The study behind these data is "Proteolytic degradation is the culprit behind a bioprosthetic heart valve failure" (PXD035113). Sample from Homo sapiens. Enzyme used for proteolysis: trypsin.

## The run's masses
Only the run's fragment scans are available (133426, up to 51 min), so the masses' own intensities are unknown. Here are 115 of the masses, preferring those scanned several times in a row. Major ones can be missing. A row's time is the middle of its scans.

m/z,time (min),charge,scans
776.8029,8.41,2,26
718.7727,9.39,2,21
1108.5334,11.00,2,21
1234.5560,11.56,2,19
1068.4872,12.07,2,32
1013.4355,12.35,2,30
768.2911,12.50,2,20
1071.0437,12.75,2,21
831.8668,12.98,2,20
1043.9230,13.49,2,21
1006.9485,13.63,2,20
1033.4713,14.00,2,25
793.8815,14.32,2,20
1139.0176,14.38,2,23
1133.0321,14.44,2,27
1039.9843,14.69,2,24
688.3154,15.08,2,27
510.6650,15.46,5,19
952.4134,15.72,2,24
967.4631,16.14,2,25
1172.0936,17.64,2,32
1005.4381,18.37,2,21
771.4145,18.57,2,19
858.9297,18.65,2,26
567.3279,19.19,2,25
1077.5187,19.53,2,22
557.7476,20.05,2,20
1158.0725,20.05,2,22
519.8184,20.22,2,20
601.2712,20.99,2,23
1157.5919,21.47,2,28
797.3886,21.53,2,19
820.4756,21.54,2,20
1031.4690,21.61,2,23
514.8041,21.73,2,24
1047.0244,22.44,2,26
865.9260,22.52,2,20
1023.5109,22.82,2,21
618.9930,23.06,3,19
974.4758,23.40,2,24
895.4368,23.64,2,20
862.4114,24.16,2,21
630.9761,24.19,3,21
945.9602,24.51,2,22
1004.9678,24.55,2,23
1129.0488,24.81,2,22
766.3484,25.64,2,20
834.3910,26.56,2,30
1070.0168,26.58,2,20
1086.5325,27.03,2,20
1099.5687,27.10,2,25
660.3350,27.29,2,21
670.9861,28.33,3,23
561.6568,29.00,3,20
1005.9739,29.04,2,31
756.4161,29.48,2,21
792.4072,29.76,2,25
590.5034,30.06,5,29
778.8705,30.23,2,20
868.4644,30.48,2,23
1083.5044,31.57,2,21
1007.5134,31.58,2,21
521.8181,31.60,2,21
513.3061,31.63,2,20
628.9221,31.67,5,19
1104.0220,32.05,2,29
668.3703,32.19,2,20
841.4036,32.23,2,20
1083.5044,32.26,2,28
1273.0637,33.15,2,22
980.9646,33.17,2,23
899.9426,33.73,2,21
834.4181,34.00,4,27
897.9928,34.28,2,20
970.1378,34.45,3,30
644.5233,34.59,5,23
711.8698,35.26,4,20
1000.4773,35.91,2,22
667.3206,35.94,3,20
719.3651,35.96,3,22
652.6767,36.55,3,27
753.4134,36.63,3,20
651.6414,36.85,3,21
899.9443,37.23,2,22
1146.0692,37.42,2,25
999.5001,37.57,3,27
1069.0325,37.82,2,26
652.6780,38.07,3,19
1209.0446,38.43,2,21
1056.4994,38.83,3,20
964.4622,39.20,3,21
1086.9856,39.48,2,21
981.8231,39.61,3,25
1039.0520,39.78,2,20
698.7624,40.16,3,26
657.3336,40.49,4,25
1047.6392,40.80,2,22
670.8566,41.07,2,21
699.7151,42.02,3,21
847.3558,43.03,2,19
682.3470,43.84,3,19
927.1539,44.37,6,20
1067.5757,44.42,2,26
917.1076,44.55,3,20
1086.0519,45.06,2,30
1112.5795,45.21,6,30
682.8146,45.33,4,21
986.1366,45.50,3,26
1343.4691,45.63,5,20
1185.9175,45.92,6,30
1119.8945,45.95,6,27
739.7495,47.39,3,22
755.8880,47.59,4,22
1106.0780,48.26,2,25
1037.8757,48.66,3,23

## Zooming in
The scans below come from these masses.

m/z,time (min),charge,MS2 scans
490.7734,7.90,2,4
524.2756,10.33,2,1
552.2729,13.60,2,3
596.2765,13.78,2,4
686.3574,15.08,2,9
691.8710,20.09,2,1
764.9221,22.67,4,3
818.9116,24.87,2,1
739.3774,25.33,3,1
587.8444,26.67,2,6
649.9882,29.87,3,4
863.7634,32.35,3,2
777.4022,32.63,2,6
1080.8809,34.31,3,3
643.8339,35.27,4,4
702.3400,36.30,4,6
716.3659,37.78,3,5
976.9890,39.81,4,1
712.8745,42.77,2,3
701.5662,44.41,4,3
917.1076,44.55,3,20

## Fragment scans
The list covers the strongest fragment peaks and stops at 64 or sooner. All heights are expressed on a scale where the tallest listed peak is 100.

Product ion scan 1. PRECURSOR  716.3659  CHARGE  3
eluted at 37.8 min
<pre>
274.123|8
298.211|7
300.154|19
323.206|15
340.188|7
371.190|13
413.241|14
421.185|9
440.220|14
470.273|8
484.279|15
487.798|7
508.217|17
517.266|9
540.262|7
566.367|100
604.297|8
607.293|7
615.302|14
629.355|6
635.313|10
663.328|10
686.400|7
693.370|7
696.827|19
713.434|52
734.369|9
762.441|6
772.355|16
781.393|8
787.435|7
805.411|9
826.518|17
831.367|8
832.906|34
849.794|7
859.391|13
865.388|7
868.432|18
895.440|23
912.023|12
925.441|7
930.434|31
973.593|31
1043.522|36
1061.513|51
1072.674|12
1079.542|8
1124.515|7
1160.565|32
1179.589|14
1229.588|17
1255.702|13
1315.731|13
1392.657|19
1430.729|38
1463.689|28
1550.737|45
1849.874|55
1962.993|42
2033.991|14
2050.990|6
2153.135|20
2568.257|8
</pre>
First choice: IALDALSAYWIASHTTEER
Assignment confidence: 99%
Assignments: 298.211 is b3, 300.154 is internal ALD, 371.190 is internal ALDA, 413.241 is b4, 421.185 is internal AYW, 484.279 is b5, 508.217 is internal SAYW, 615.302 is y10 2+, 696.827 is y11 2+, 772.355 is y6, 859.391 is y7, 925.441 is y16 2+, 930.434 is y8, 1043.522 is y9, 1229.588 is y10, 1392.657 is y11, 1463.689 is y12, 1550.737 is y13, 1849.874 is y16, 1962.993 is y17, 2033.991 is y18

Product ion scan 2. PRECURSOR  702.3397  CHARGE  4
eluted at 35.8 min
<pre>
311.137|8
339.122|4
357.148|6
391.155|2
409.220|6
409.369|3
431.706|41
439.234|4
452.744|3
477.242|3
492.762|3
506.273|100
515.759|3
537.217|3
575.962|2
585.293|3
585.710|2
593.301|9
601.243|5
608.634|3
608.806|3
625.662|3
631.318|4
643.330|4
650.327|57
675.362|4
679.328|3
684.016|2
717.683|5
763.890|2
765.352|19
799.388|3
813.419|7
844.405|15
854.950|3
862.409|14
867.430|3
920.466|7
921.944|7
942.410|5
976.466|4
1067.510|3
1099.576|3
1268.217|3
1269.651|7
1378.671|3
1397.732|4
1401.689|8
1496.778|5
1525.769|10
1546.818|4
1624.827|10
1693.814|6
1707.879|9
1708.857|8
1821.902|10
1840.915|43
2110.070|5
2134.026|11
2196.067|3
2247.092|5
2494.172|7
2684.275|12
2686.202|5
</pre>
First choice: YFKPGM[+57.0215]PFDLMVFVTNPDGSPAYR
Assignment confidence: 10%
Could also be: YFKPGMPFDLM[+57.0215]VFVTNPDGSPAYR (confidence 10%); YFKPGMPFD[+57.0215]LMVFVTNPDGSPAYR (confidence 10%)
Same sequence; the site is what is uncertain.
Assignments (top candidate): 311.137 is b2, 409.220 is y3, 431.706 is y8 2+, 439.234 is b3, 506.273 is y4, 650.327 is y6, 765.352 is y7, 862.409 is y8

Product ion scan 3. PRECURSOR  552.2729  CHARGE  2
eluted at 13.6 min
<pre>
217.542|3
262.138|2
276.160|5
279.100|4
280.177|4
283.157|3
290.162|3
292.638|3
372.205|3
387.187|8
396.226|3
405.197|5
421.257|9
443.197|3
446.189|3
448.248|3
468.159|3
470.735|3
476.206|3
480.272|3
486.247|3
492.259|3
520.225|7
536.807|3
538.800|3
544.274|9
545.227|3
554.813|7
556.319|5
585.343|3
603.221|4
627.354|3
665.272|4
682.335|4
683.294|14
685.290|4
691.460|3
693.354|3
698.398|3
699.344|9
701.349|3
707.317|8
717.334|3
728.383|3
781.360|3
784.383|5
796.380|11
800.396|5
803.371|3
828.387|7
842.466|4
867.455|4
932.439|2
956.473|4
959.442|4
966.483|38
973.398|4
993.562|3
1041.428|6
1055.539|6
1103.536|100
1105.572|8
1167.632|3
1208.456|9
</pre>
First choice: HGILYDEEK
Assignment confidence: 99%
Assignments: 276.160 is y2, 280.177 is a3, 290.162 is b3-H2O, 387.187 is y3-H2O, 405.197 is y3, 421.257 is b4, 520.225 is y4, 665.272 is y5-H2O, 683.294 is y5, 699.344 is b6, 796.380 is y6, 800.396 is a7, 828.387 is b7, 966.483 is y8, 1103.536 is p

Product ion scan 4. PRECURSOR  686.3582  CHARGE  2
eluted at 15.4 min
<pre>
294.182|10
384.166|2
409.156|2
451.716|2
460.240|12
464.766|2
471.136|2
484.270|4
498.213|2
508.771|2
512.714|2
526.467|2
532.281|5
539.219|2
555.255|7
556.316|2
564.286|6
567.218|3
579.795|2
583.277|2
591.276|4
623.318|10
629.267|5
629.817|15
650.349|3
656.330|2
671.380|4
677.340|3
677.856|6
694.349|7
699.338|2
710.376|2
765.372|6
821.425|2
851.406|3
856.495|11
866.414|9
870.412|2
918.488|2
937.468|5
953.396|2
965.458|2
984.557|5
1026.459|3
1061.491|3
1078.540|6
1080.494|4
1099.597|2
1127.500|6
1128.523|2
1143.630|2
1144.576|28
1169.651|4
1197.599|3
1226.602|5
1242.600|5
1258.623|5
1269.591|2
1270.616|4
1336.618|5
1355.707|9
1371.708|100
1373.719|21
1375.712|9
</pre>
First choice: INC[+57.0215]QGKTYLFK
Assignment confidence: 99%
Assignments: 294.182 is y2, 484.270 is y8-NH3 2+, 498.213 is b4-H2O, 564.286 is y9-NH3 2+, 629.817 is y10 2+, 671.380 is y5, 677.856 is p-NH3 2+, 856.495 is y7, 965.458 is b8, 984.557 is y8, 1078.540 is b9, 1144.576 is y9, 1258.623 is y10, 1371.708 is p

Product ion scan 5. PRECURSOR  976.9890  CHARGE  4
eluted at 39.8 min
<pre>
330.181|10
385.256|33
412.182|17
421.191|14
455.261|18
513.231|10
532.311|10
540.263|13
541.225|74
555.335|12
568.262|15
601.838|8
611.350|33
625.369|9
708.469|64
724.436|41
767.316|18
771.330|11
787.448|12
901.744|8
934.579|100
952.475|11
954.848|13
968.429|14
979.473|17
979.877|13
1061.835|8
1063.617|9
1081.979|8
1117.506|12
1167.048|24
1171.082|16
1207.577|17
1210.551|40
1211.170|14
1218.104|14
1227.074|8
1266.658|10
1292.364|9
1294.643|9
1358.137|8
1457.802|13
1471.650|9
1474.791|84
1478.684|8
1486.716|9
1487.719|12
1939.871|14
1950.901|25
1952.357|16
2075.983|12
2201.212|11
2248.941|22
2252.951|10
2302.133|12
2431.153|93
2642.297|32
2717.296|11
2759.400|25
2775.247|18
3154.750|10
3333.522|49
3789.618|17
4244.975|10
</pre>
First choice: unassigned

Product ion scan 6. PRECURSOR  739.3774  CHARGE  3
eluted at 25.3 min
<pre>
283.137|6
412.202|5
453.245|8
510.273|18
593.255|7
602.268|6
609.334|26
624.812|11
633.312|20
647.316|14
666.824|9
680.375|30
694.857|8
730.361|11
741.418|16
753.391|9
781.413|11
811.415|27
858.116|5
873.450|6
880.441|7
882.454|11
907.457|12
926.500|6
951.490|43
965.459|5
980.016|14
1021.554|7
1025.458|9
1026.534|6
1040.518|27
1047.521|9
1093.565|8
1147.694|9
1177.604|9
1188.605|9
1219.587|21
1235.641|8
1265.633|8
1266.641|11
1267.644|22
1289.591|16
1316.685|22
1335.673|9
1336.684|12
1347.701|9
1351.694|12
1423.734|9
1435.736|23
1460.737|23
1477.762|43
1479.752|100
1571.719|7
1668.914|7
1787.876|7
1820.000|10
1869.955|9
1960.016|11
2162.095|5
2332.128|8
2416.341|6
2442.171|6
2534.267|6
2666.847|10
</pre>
First choice: [+57.0215]-AEATTLHVAPQGTAMAVSTFR
Assignment confidence: 60%
Could also be: AE[+57.0215]ATTLHVAPQGTAMAVSTFR (confidence 10%)
Same sequence; the site is what is uncertain.
Assignments (top candidate): 453.245 is internal TTLH, 510.273 is y4, 609.334 is y5, 624.812 is y12-NH3 2+, 633.312 is y12 2+, 680.375 is y6, 694.857 is b14-NH3 2+, 811.415 is y7, 880.441 is b8, 882.454 is y8, 951.490 is b9, 980.016 is y19 2+, 1040.518 is y10, 1265.633 is y12, 1266.641 is y12 13C, 1316.685 is b13-H2O, 1336.684 is y13, 1435.736 is y14, 1869.955 is y18-H2O

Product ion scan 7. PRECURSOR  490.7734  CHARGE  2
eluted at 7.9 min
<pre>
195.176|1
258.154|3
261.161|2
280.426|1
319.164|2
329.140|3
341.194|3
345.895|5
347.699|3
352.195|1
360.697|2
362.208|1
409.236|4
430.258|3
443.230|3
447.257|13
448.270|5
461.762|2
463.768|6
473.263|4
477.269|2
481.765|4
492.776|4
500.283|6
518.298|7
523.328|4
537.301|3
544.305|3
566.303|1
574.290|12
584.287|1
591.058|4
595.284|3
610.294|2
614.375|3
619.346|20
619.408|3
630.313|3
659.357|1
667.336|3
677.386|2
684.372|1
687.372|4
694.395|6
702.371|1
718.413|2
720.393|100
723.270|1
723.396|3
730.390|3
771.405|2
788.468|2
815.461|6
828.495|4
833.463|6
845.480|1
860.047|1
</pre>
First choice: FLTTAKD[+57.0215]K
Assignment confidence: 55%
Could also be: FLTTAKDK[+57.0215] (confidence 10%); FLTTAK[+57.0215]DK (confidence 10%)
Same sequence; the site is what is uncertain.
Assignments (top candidate): 261.161 is b2, 319.164 is y2, 360.697 is y6 2+, 362.208 is b3, 447.257 is y3, 481.765 is p-H2O 2+, 500.283 is y4-H2O, 518.298 is y4, 619.346 is y5, 702.371 is y6-H2O, 720.393 is y6, 815.461 is y7-H2O, 833.463 is y7

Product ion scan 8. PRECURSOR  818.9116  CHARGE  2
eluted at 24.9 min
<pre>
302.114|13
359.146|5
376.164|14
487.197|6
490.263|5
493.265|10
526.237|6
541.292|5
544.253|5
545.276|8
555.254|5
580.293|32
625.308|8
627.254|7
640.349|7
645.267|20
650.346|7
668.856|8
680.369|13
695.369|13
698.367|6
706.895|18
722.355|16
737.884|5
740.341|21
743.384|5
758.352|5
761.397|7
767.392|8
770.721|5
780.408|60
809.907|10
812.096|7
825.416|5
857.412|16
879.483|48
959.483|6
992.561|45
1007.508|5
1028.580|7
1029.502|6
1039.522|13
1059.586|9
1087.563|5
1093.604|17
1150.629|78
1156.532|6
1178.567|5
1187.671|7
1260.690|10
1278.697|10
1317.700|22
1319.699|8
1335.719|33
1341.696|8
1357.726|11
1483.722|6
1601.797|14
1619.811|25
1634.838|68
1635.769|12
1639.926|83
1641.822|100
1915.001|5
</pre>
First choice: DEELASLRKASDFR
Assignment confidence: 60%
Could also be: DEELASLKRASDFR (confidence 5%)
The order of two neighbouring residues is in doubt.
Assignments (top candidate): 487.197 is b4, 627.254 is b6-H2O, 645.267 is b6, 740.341 is b7-H2O, 758.352 is b7, 761.397 is y13 2+, 809.907 is p-H2O 2+, 879.483 is y7, 992.561 is y8, 1150.629 is y10

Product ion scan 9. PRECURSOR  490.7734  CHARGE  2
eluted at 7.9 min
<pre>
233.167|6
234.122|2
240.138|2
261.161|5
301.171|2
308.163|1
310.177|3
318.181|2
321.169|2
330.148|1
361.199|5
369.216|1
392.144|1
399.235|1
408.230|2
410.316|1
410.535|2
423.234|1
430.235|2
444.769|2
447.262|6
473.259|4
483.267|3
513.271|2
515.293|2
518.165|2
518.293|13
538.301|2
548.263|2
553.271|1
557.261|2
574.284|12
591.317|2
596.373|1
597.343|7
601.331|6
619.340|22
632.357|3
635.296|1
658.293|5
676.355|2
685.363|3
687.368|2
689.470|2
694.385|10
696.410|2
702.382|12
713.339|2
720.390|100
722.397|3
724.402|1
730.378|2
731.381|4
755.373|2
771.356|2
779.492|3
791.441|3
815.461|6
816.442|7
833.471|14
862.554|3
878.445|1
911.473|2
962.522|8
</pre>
First choice: FLTTAK[+57.0215]DK
Assignment confidence: 45%
Could also be: FLTTAKD[+57.0215]K (confidence 25%)
Same sequence; the site is what is uncertain.
Assignments (top candidate): 233.167 is a2, 261.161 is b2, 301.171 is y5-H2O 2+, 310.177 is y5 2+, 408.230 is y7-H2O 2+, 430.235 is y3-NH3, 447.262 is y3, 518.293 is y4, 601.331 is y5-H2O, 619.340 is y5, 702.382 is b6-NH3, 720.390 is y6, 815.461 is y7-H2O, 816.442 is y7-NH3, 833.471 is y7

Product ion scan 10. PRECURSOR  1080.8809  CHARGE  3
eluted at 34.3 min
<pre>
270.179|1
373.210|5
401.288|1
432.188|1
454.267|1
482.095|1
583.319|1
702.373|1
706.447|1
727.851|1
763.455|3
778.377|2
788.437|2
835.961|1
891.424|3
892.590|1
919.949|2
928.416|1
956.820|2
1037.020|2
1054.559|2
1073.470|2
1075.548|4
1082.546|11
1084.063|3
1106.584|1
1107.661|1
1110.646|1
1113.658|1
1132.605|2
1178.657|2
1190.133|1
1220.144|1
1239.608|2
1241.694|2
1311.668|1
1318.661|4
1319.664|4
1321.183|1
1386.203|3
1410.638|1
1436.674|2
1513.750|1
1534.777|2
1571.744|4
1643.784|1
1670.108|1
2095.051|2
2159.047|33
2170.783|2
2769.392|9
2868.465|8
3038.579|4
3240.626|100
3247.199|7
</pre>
First choice: TTGIVMDSGDGVTHTVPIYEGYALPH[+57.0215]AILR
Assignment confidence: 25%
Could also be: TTGIVMDSGDGVTHTVPIYE[+57.0215]GYALPHAILR (confidence 5%); TTGIVMDSGDGVTH[+57.0215]TVPIYEGYALPHAILR (confidence 5%)
Same sequence; the site is what is uncertain.
Assignments (top candidate): 373.210 is b4, 401.288 is y3, 454.267 is b5-H2O, 763.455 is y6, 891.424 is b18 2+, 1054.559 is y18 2+, 1110.646 is y9, 1132.605 is y20 2+, 1190.133 is y21 2+, 1239.608 is b24 2+, 1319.664 is y24 2+, 1571.744 is b16, 2769.392 is y25, 2868.465 is y26, 3038.579 is y28

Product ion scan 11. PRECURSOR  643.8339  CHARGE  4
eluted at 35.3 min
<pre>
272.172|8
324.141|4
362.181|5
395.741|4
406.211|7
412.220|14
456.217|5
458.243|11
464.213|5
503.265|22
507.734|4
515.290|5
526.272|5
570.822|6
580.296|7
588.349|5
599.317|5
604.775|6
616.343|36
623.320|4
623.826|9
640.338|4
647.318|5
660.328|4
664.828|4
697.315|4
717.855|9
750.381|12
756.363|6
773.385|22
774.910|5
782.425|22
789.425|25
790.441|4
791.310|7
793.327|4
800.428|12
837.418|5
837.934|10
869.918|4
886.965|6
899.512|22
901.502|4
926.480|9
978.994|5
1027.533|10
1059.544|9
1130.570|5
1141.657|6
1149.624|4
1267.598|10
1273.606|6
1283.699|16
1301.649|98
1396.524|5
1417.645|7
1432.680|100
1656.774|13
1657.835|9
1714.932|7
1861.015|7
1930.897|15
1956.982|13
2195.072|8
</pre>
First choice: KYNPIPSVQLMGNGFHFLAGEPR
Assignment confidence: 99%
Assignments: 272.172 is y2, 406.211 is b3, 412.220 is internal PSVQ, 458.243 is y4, 503.265 is b4, 570.822 is b10 2+, 588.349 is a5, 599.317 is b5-NH3, 616.343 is b5, 750.381 is b14 2+, 773.385 is y14 2+, 782.425 is b7-H2O, 789.425 is y7, 800.428 is b7, 837.418 is y15 2+, 886.965 is y16 2+, 899.512 is b8, 926.480 is y8, 978.994 is y18 2+, 1130.570 is y10, 1301.649 is y12, 1432.680 is y13, 1656.774 is y15-NH3, 1956.982 is y18

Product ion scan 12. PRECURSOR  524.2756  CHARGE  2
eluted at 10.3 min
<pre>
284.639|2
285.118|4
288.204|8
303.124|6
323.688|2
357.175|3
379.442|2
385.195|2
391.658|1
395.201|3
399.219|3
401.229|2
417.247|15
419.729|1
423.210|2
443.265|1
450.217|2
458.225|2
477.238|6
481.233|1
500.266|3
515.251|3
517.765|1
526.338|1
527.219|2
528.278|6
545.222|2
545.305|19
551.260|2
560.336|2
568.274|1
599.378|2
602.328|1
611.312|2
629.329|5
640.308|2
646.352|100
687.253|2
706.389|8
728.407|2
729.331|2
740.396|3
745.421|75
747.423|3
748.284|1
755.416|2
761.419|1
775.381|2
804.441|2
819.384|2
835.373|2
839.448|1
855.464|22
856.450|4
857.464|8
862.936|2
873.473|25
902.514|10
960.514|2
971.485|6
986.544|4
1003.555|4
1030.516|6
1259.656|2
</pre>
First choice: SSQVTQELR
Assignment confidence: 99%
Assignments: 285.118 is b3-H2O, 288.204 is y2, 417.247 is y3, 458.225 is internal VTQE, 528.278 is y4-NH3, 545.305 is y4, 629.329 is y5-NH3, 646.352 is y5, 745.421 is y6, 855.464 is y7-H2O, 856.450 is y7-NH3, 873.473 is y7, 960.514 is y8

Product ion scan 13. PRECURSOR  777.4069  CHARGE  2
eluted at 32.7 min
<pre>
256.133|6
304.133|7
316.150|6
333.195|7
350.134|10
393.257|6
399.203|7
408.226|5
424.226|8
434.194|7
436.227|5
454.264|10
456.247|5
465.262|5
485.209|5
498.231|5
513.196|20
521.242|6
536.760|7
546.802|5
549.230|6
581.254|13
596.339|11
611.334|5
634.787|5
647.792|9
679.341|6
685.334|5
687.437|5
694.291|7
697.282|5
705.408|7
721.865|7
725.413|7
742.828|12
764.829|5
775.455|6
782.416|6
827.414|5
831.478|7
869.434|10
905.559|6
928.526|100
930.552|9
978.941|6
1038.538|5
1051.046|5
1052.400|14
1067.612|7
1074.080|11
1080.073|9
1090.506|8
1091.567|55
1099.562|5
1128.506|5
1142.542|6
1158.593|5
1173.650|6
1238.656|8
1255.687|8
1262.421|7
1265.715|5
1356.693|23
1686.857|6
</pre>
First choice: ISDFYPGAVTVAWK
Assignment confidence: 60%
Assignments: 316.150 is b3, 333.195 is y2, 350.134 is internal SDF, 456.247 is y9-NH3 2+, 513.196 is internal SDFY, 831.478 is y8, 928.526 is y9, 1091.567 is y10, 1238.656 is y11

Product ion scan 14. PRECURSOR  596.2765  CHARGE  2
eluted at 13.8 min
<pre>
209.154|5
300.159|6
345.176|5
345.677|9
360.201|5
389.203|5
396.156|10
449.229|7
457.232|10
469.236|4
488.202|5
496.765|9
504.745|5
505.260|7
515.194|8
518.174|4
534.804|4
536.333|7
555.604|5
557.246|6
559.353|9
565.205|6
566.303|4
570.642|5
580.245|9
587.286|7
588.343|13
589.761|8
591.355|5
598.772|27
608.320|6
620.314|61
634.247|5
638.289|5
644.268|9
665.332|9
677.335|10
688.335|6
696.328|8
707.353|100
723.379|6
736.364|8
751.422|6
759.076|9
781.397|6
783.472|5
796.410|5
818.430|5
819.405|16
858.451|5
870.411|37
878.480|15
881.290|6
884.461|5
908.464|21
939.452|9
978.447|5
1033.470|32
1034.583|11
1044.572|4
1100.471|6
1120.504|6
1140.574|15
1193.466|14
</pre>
First choice: ASYYSPYGQR
Assignment confidence: 99%
Assignments: 345.176 is y6-H2O 2+, 360.201 is y3, 620.314 is y5, 707.353 is y6, 870.411 is y7, 1033.470 is y8, 1120.504 is y9

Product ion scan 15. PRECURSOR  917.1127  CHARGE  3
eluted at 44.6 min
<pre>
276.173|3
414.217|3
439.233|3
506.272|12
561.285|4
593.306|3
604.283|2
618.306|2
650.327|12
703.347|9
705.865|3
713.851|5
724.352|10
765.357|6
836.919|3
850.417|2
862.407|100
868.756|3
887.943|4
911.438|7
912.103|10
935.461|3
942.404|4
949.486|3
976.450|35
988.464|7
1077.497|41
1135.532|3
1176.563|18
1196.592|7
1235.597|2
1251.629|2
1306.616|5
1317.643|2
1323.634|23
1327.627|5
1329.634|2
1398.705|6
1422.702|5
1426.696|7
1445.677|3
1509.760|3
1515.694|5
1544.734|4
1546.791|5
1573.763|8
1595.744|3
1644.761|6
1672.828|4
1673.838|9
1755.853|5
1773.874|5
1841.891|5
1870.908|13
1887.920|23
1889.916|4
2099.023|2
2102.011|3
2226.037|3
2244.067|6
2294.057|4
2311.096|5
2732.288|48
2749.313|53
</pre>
First choice: YFKPGMPFDLMVFVTNPDGSPAYR
Assignment confidence: 99%
Assignments: 276.173 is internal FK, 414.217 is internal KPGM, 439.233 is b3, 506.272 is y4, 593.306 is b5, 604.283 is internal PFDLM, 650.327 is y6, 703.347 is y13-NH3 2+, 713.851 is b12 2+, 724.352 is b6, 765.357 is y7, 836.919 is b14 2+, 862.407 is y8, 911.438 is p-NH3 3+, 935.461 is b16-H2O 2+, 976.450 is y9, 1077.497 is y10, 1176.563 is y11, 1196.592 is b10, 1306.616 is y12-NH3, 1323.634 is y12, 1327.627 is b11, 1398.705 is a12, 1422.702 is y13, 1426.696 is b12, 1573.763 is b13, 1672.828 is b14, 1755.853 is b15-H2O, 1773.874 is b15, 1870.908 is b16-NH3, 1887.920 is b16, 2226.037 is b20-H2O, 2244.067 is b20, 2294.057 is y21-NH3, 2311.096 is y21, 2749.313 is p

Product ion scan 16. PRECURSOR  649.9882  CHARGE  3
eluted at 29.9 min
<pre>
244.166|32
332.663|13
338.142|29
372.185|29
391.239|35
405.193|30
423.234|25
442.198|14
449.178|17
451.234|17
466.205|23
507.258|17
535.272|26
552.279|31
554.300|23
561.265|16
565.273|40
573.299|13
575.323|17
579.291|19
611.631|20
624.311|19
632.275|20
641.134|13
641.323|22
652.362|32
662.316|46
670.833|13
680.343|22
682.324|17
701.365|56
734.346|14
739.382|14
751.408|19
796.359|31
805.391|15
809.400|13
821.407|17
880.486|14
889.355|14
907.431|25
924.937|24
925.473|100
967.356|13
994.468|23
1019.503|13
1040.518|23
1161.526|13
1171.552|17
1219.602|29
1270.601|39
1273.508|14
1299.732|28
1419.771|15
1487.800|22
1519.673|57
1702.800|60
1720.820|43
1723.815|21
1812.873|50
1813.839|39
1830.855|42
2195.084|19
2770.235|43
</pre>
First choice: VQEAHLTEDQ[-17.0265]IFYFPK
Assignment confidence: 70%
Assignments: 244.166 is y2, 391.239 is y3, 423.234 is internal AHLT, 451.234 is internal EAHL, 466.205 is internal QEAH, 554.300 is y4, 565.273 is b5, 624.311 is b11 2+, 701.365 is y5, 924.937 is y15 2+, 925.473 is y7, 1040.518 is y8, 1270.601 is y10, 1702.800 is y14-H2O, 1720.820 is y14, 1830.855 is y15-H2O

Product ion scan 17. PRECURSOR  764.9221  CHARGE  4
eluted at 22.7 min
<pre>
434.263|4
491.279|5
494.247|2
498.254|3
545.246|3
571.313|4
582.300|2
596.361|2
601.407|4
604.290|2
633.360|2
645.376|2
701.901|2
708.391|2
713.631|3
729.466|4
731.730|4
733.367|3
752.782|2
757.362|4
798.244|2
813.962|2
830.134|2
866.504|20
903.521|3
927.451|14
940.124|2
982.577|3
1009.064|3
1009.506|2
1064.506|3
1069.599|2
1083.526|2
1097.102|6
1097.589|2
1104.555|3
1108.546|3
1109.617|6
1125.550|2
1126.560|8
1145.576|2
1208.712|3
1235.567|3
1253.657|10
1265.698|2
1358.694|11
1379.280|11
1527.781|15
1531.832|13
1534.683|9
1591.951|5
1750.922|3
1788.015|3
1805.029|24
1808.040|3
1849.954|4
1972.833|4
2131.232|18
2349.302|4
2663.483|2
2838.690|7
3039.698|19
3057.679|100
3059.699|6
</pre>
First choice: VSDIRPGSDPTKPDATLVVKNHQLIVTR
Assignment confidence: 90%
Assignments: 571.313 is b5, 601.407 is y5, 645.376 is y11-NH3 2+, 729.466 is y6, 733.367 is b14 2+, 866.504 is y7, 927.451 is b9, 1108.546 is b11-NH3, 1125.550 is b11, 1253.657 is b12, 1591.951 is y14, 1750.922 is b17, 1849.954 is b18

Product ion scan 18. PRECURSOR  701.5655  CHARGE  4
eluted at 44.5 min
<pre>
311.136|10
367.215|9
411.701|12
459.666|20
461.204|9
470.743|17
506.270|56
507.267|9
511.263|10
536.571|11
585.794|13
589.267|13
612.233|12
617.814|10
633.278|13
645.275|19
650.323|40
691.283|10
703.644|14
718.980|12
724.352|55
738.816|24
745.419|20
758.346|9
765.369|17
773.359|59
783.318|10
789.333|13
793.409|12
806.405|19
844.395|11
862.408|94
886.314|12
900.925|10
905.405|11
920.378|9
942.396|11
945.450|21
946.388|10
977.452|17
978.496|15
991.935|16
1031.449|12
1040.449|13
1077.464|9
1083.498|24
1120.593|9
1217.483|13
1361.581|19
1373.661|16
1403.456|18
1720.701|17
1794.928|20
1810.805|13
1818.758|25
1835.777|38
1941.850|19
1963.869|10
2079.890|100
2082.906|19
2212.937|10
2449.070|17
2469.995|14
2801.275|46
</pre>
First choice: YFKPGMPFDLM[+15.9949]VFVTNPDGSPAYR with a calcium ion in place of two protons (+37.947 Da); the site is not settled
Assignment confidence: 40%
Assignments: 311.136 is b2, 506.270 is y4, 650.323 is y6, 691.283 is b11 2+, 724.352 is b6, 844.395 is y8-H2O, 862.408 is y8, 905.405 is b15-H2O 2+, 991.935 is y17 2+, 1031.449 is y18-H2O 2+, 1040.449 is y18 2+, 1077.464 is b18 2+, 1217.483 is b10-NH3, 1810.805 is b15-NH3, 1818.758 is y16-NH3, 1835.777 is y16, 1941.850 is b16, 2079.890 is y18, 2449.070 is b22-NH3

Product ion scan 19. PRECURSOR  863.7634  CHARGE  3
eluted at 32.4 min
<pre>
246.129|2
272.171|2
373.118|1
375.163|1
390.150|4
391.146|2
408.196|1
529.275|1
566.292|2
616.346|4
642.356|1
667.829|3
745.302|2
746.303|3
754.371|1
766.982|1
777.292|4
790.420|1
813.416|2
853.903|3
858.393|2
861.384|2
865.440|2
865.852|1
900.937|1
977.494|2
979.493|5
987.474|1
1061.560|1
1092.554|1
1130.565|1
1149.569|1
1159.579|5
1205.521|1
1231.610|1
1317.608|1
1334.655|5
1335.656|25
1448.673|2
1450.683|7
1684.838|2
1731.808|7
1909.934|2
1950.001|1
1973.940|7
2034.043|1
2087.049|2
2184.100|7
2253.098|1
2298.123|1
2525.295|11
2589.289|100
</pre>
First choice: KYNPIPSVQLM[+15.9949]GN[+0.9840]GFHFLAGEPR
Assignment confidence: 45%
Could also be: KYNPIPSVQ[+0.9840]LM[+15.9949]GNGFHFLAGEPR (confidence 40%)
Same sequence; the site is what is uncertain.
Assignments (top candidate): 272.171 is y2, 529.275 is y5, 616.346 is b5, 642.356 is y6, 900.937 is b16 2+, 987.474 is y18 2+, 1092.554 is y20 2+, 1130.565 is y10, 1149.569 is y21 2+, 1159.579 is b21 2+, 1973.940 is y18, 2087.049 is y19, 2184.100 is y20, 2298.123 is y21, 2589.289 is p

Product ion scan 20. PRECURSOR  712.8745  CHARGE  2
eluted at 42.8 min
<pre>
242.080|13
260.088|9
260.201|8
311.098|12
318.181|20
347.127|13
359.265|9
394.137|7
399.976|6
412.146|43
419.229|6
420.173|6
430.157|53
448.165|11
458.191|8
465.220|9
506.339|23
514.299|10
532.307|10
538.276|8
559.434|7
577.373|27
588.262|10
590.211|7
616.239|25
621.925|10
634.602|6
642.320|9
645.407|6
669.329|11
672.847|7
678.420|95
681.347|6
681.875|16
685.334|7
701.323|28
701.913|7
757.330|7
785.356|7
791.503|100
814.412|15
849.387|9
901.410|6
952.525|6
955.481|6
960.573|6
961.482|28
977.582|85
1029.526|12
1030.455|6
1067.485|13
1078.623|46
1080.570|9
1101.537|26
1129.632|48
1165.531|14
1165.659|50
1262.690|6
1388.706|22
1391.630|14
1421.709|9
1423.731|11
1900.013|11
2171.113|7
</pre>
First choice: [+57.0215]-DSSTWLTAFVLK
Assignment confidence: 70%
Assignments: 242.080 is b2-H2O, 260.088 is b2, 260.201 is y2, 318.181 is internal AFV, 359.265 is y3, 419.229 is internal TAFV, 420.173 is a4, 430.157 is b4-H2O, 448.165 is b4, 506.339 is y4, 577.373 is y5, 616.239 is b5-H2O, 678.420 is y6, 791.503 is y7, 901.410 is b8-H2O, 960.573 is y8-NH3, 977.582 is y8, 1078.623 is y9, 1165.531 is b10, 1165.659 is y10

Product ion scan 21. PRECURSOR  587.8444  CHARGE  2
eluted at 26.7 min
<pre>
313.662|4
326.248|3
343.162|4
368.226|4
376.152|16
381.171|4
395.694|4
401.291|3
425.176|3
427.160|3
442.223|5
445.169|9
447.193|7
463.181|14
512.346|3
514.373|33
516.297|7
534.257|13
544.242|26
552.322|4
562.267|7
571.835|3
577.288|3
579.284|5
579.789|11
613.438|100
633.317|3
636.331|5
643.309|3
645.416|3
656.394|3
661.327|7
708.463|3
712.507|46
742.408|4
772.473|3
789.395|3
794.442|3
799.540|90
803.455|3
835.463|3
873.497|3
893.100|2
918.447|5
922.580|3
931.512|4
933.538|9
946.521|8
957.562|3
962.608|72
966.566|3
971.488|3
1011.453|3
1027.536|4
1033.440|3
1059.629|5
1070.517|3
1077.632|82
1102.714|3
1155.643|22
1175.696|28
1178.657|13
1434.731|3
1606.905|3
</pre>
First choice: PDYSVVLLLR
Assignment confidence: 99%
Assignments: 376.152 is b3, 401.291 is y3, 445.169 is b4-H2O, 463.181 is b4, 514.373 is y4, 544.242 is b5-H2O, 613.438 is y5, 643.309 is b6-H2O, 661.327 is b6, 712.507 is y6, 799.540 is y7, 962.608 is y8, 1059.629 is y9-H2O, 1077.632 is y9

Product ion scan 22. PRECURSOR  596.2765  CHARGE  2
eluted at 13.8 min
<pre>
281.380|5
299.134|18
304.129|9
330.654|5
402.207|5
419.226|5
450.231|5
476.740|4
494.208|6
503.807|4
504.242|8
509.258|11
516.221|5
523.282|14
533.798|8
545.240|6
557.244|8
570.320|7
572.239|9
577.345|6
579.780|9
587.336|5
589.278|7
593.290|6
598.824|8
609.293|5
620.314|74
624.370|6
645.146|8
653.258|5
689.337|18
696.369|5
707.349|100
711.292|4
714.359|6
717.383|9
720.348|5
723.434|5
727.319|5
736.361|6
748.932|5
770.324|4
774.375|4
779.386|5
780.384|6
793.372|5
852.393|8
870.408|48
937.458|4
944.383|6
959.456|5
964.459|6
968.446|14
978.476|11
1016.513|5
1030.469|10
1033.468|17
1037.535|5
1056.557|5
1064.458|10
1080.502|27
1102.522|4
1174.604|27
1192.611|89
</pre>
The same precursor as scan 14 and at about the same time. Shared peaks include that scan's y5, y6, y7 and y8.
First choice: ASYYSPYGQR
Assignment confidence: 90%
Assignments: 304.129 is b3-H2O, 572.239 is b5, 620.314 is y5, 689.337 is y6-H2O, 707.349 is y6, 852.393 is y7-H2O, 870.408 is y7, 1033.468 is y8

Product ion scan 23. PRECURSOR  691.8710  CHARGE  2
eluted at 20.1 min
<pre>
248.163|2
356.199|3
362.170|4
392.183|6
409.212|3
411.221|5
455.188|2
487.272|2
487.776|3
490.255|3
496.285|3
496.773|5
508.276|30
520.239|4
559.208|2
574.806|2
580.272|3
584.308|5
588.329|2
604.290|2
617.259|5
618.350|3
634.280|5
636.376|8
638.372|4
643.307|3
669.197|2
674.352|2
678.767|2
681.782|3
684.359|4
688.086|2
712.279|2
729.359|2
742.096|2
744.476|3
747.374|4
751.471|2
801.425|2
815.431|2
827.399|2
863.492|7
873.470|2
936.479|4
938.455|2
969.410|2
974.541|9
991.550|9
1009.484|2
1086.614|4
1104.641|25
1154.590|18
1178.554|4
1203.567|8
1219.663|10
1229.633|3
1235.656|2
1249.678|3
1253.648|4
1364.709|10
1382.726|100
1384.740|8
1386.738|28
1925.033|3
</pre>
First choice: YDLQNLKPYTK
Assignment confidence: 99%
Assignments: 248.163 is y2, 362.170 is internal PYT, 392.183 is b3, 411.221 is y3, 487.272 is y8-H2O 2+, 487.776 is y8-NH3 2+, 496.285 is y8 2+, 508.276 is y4, 520.239 is b4, 617.259 is b5-NH3, 618.350 is y5-H2O, 634.280 is b5, 636.376 is y5, 729.359 is b6-H2O, 747.374 is b6, 863.492 is y7, 974.541 is y8-NH3, 991.550 is y8, 1086.614 is y9-H2O, 1104.641 is y9, 1219.663 is y10, 1382.726 is p

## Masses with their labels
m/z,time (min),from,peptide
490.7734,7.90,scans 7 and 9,FLTTAKD[+57.0215]K (uncertain)
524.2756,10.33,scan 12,SSQVTQELR
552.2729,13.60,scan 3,HGILYDEEK
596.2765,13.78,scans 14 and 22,ASYYSPYGQR
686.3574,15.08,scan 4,INC[+57.0215]QGKTYLFK
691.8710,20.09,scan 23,YDLQNLKPYTK
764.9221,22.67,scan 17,VSDIRPGSDPTKPDATLVVKNHQLIVTR
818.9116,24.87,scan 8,DEELASLRKASDFR (uncertain)
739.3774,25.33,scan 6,[+57.0215]-AEATTLHVAPQGTAMAVSTFR (uncertain)
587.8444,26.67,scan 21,PDYSVVLLLR
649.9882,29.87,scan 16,VQEAHLTEDQ[-17.0265]IFYFPK (uncertain)
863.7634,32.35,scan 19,KYNPIPSVQLM[+15.9949]GN[+0.9840]GFHFLAGEPR (site uncertain)
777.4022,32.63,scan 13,ISDFYPGAVTVAWK (uncertain)
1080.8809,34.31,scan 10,TTGIVMDSGDGVTHTVPIYEGYALPH[+57.0215]AILR (only a guess)
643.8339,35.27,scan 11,KYNPIPSVQLMGNGFHFLAGEPR
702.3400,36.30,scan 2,YFKPGM[+57.0215]PFDLMVFVTNPDGSPAYR (only a guess)
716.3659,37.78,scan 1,IALDALSAYWIASHTTEER
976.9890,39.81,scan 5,not assigned
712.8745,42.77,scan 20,[+57.0215]-DSSTWLTAFVLK (uncertain)
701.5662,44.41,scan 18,YFKPGMPFDLM[+15.9949]VFVTNPDGSPAYR with a calcium ion in place of two protons (+37.947 Da); the site is not settled (only a guess)
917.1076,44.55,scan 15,YFKPGMPFDLMVFVTNPDGSPAYR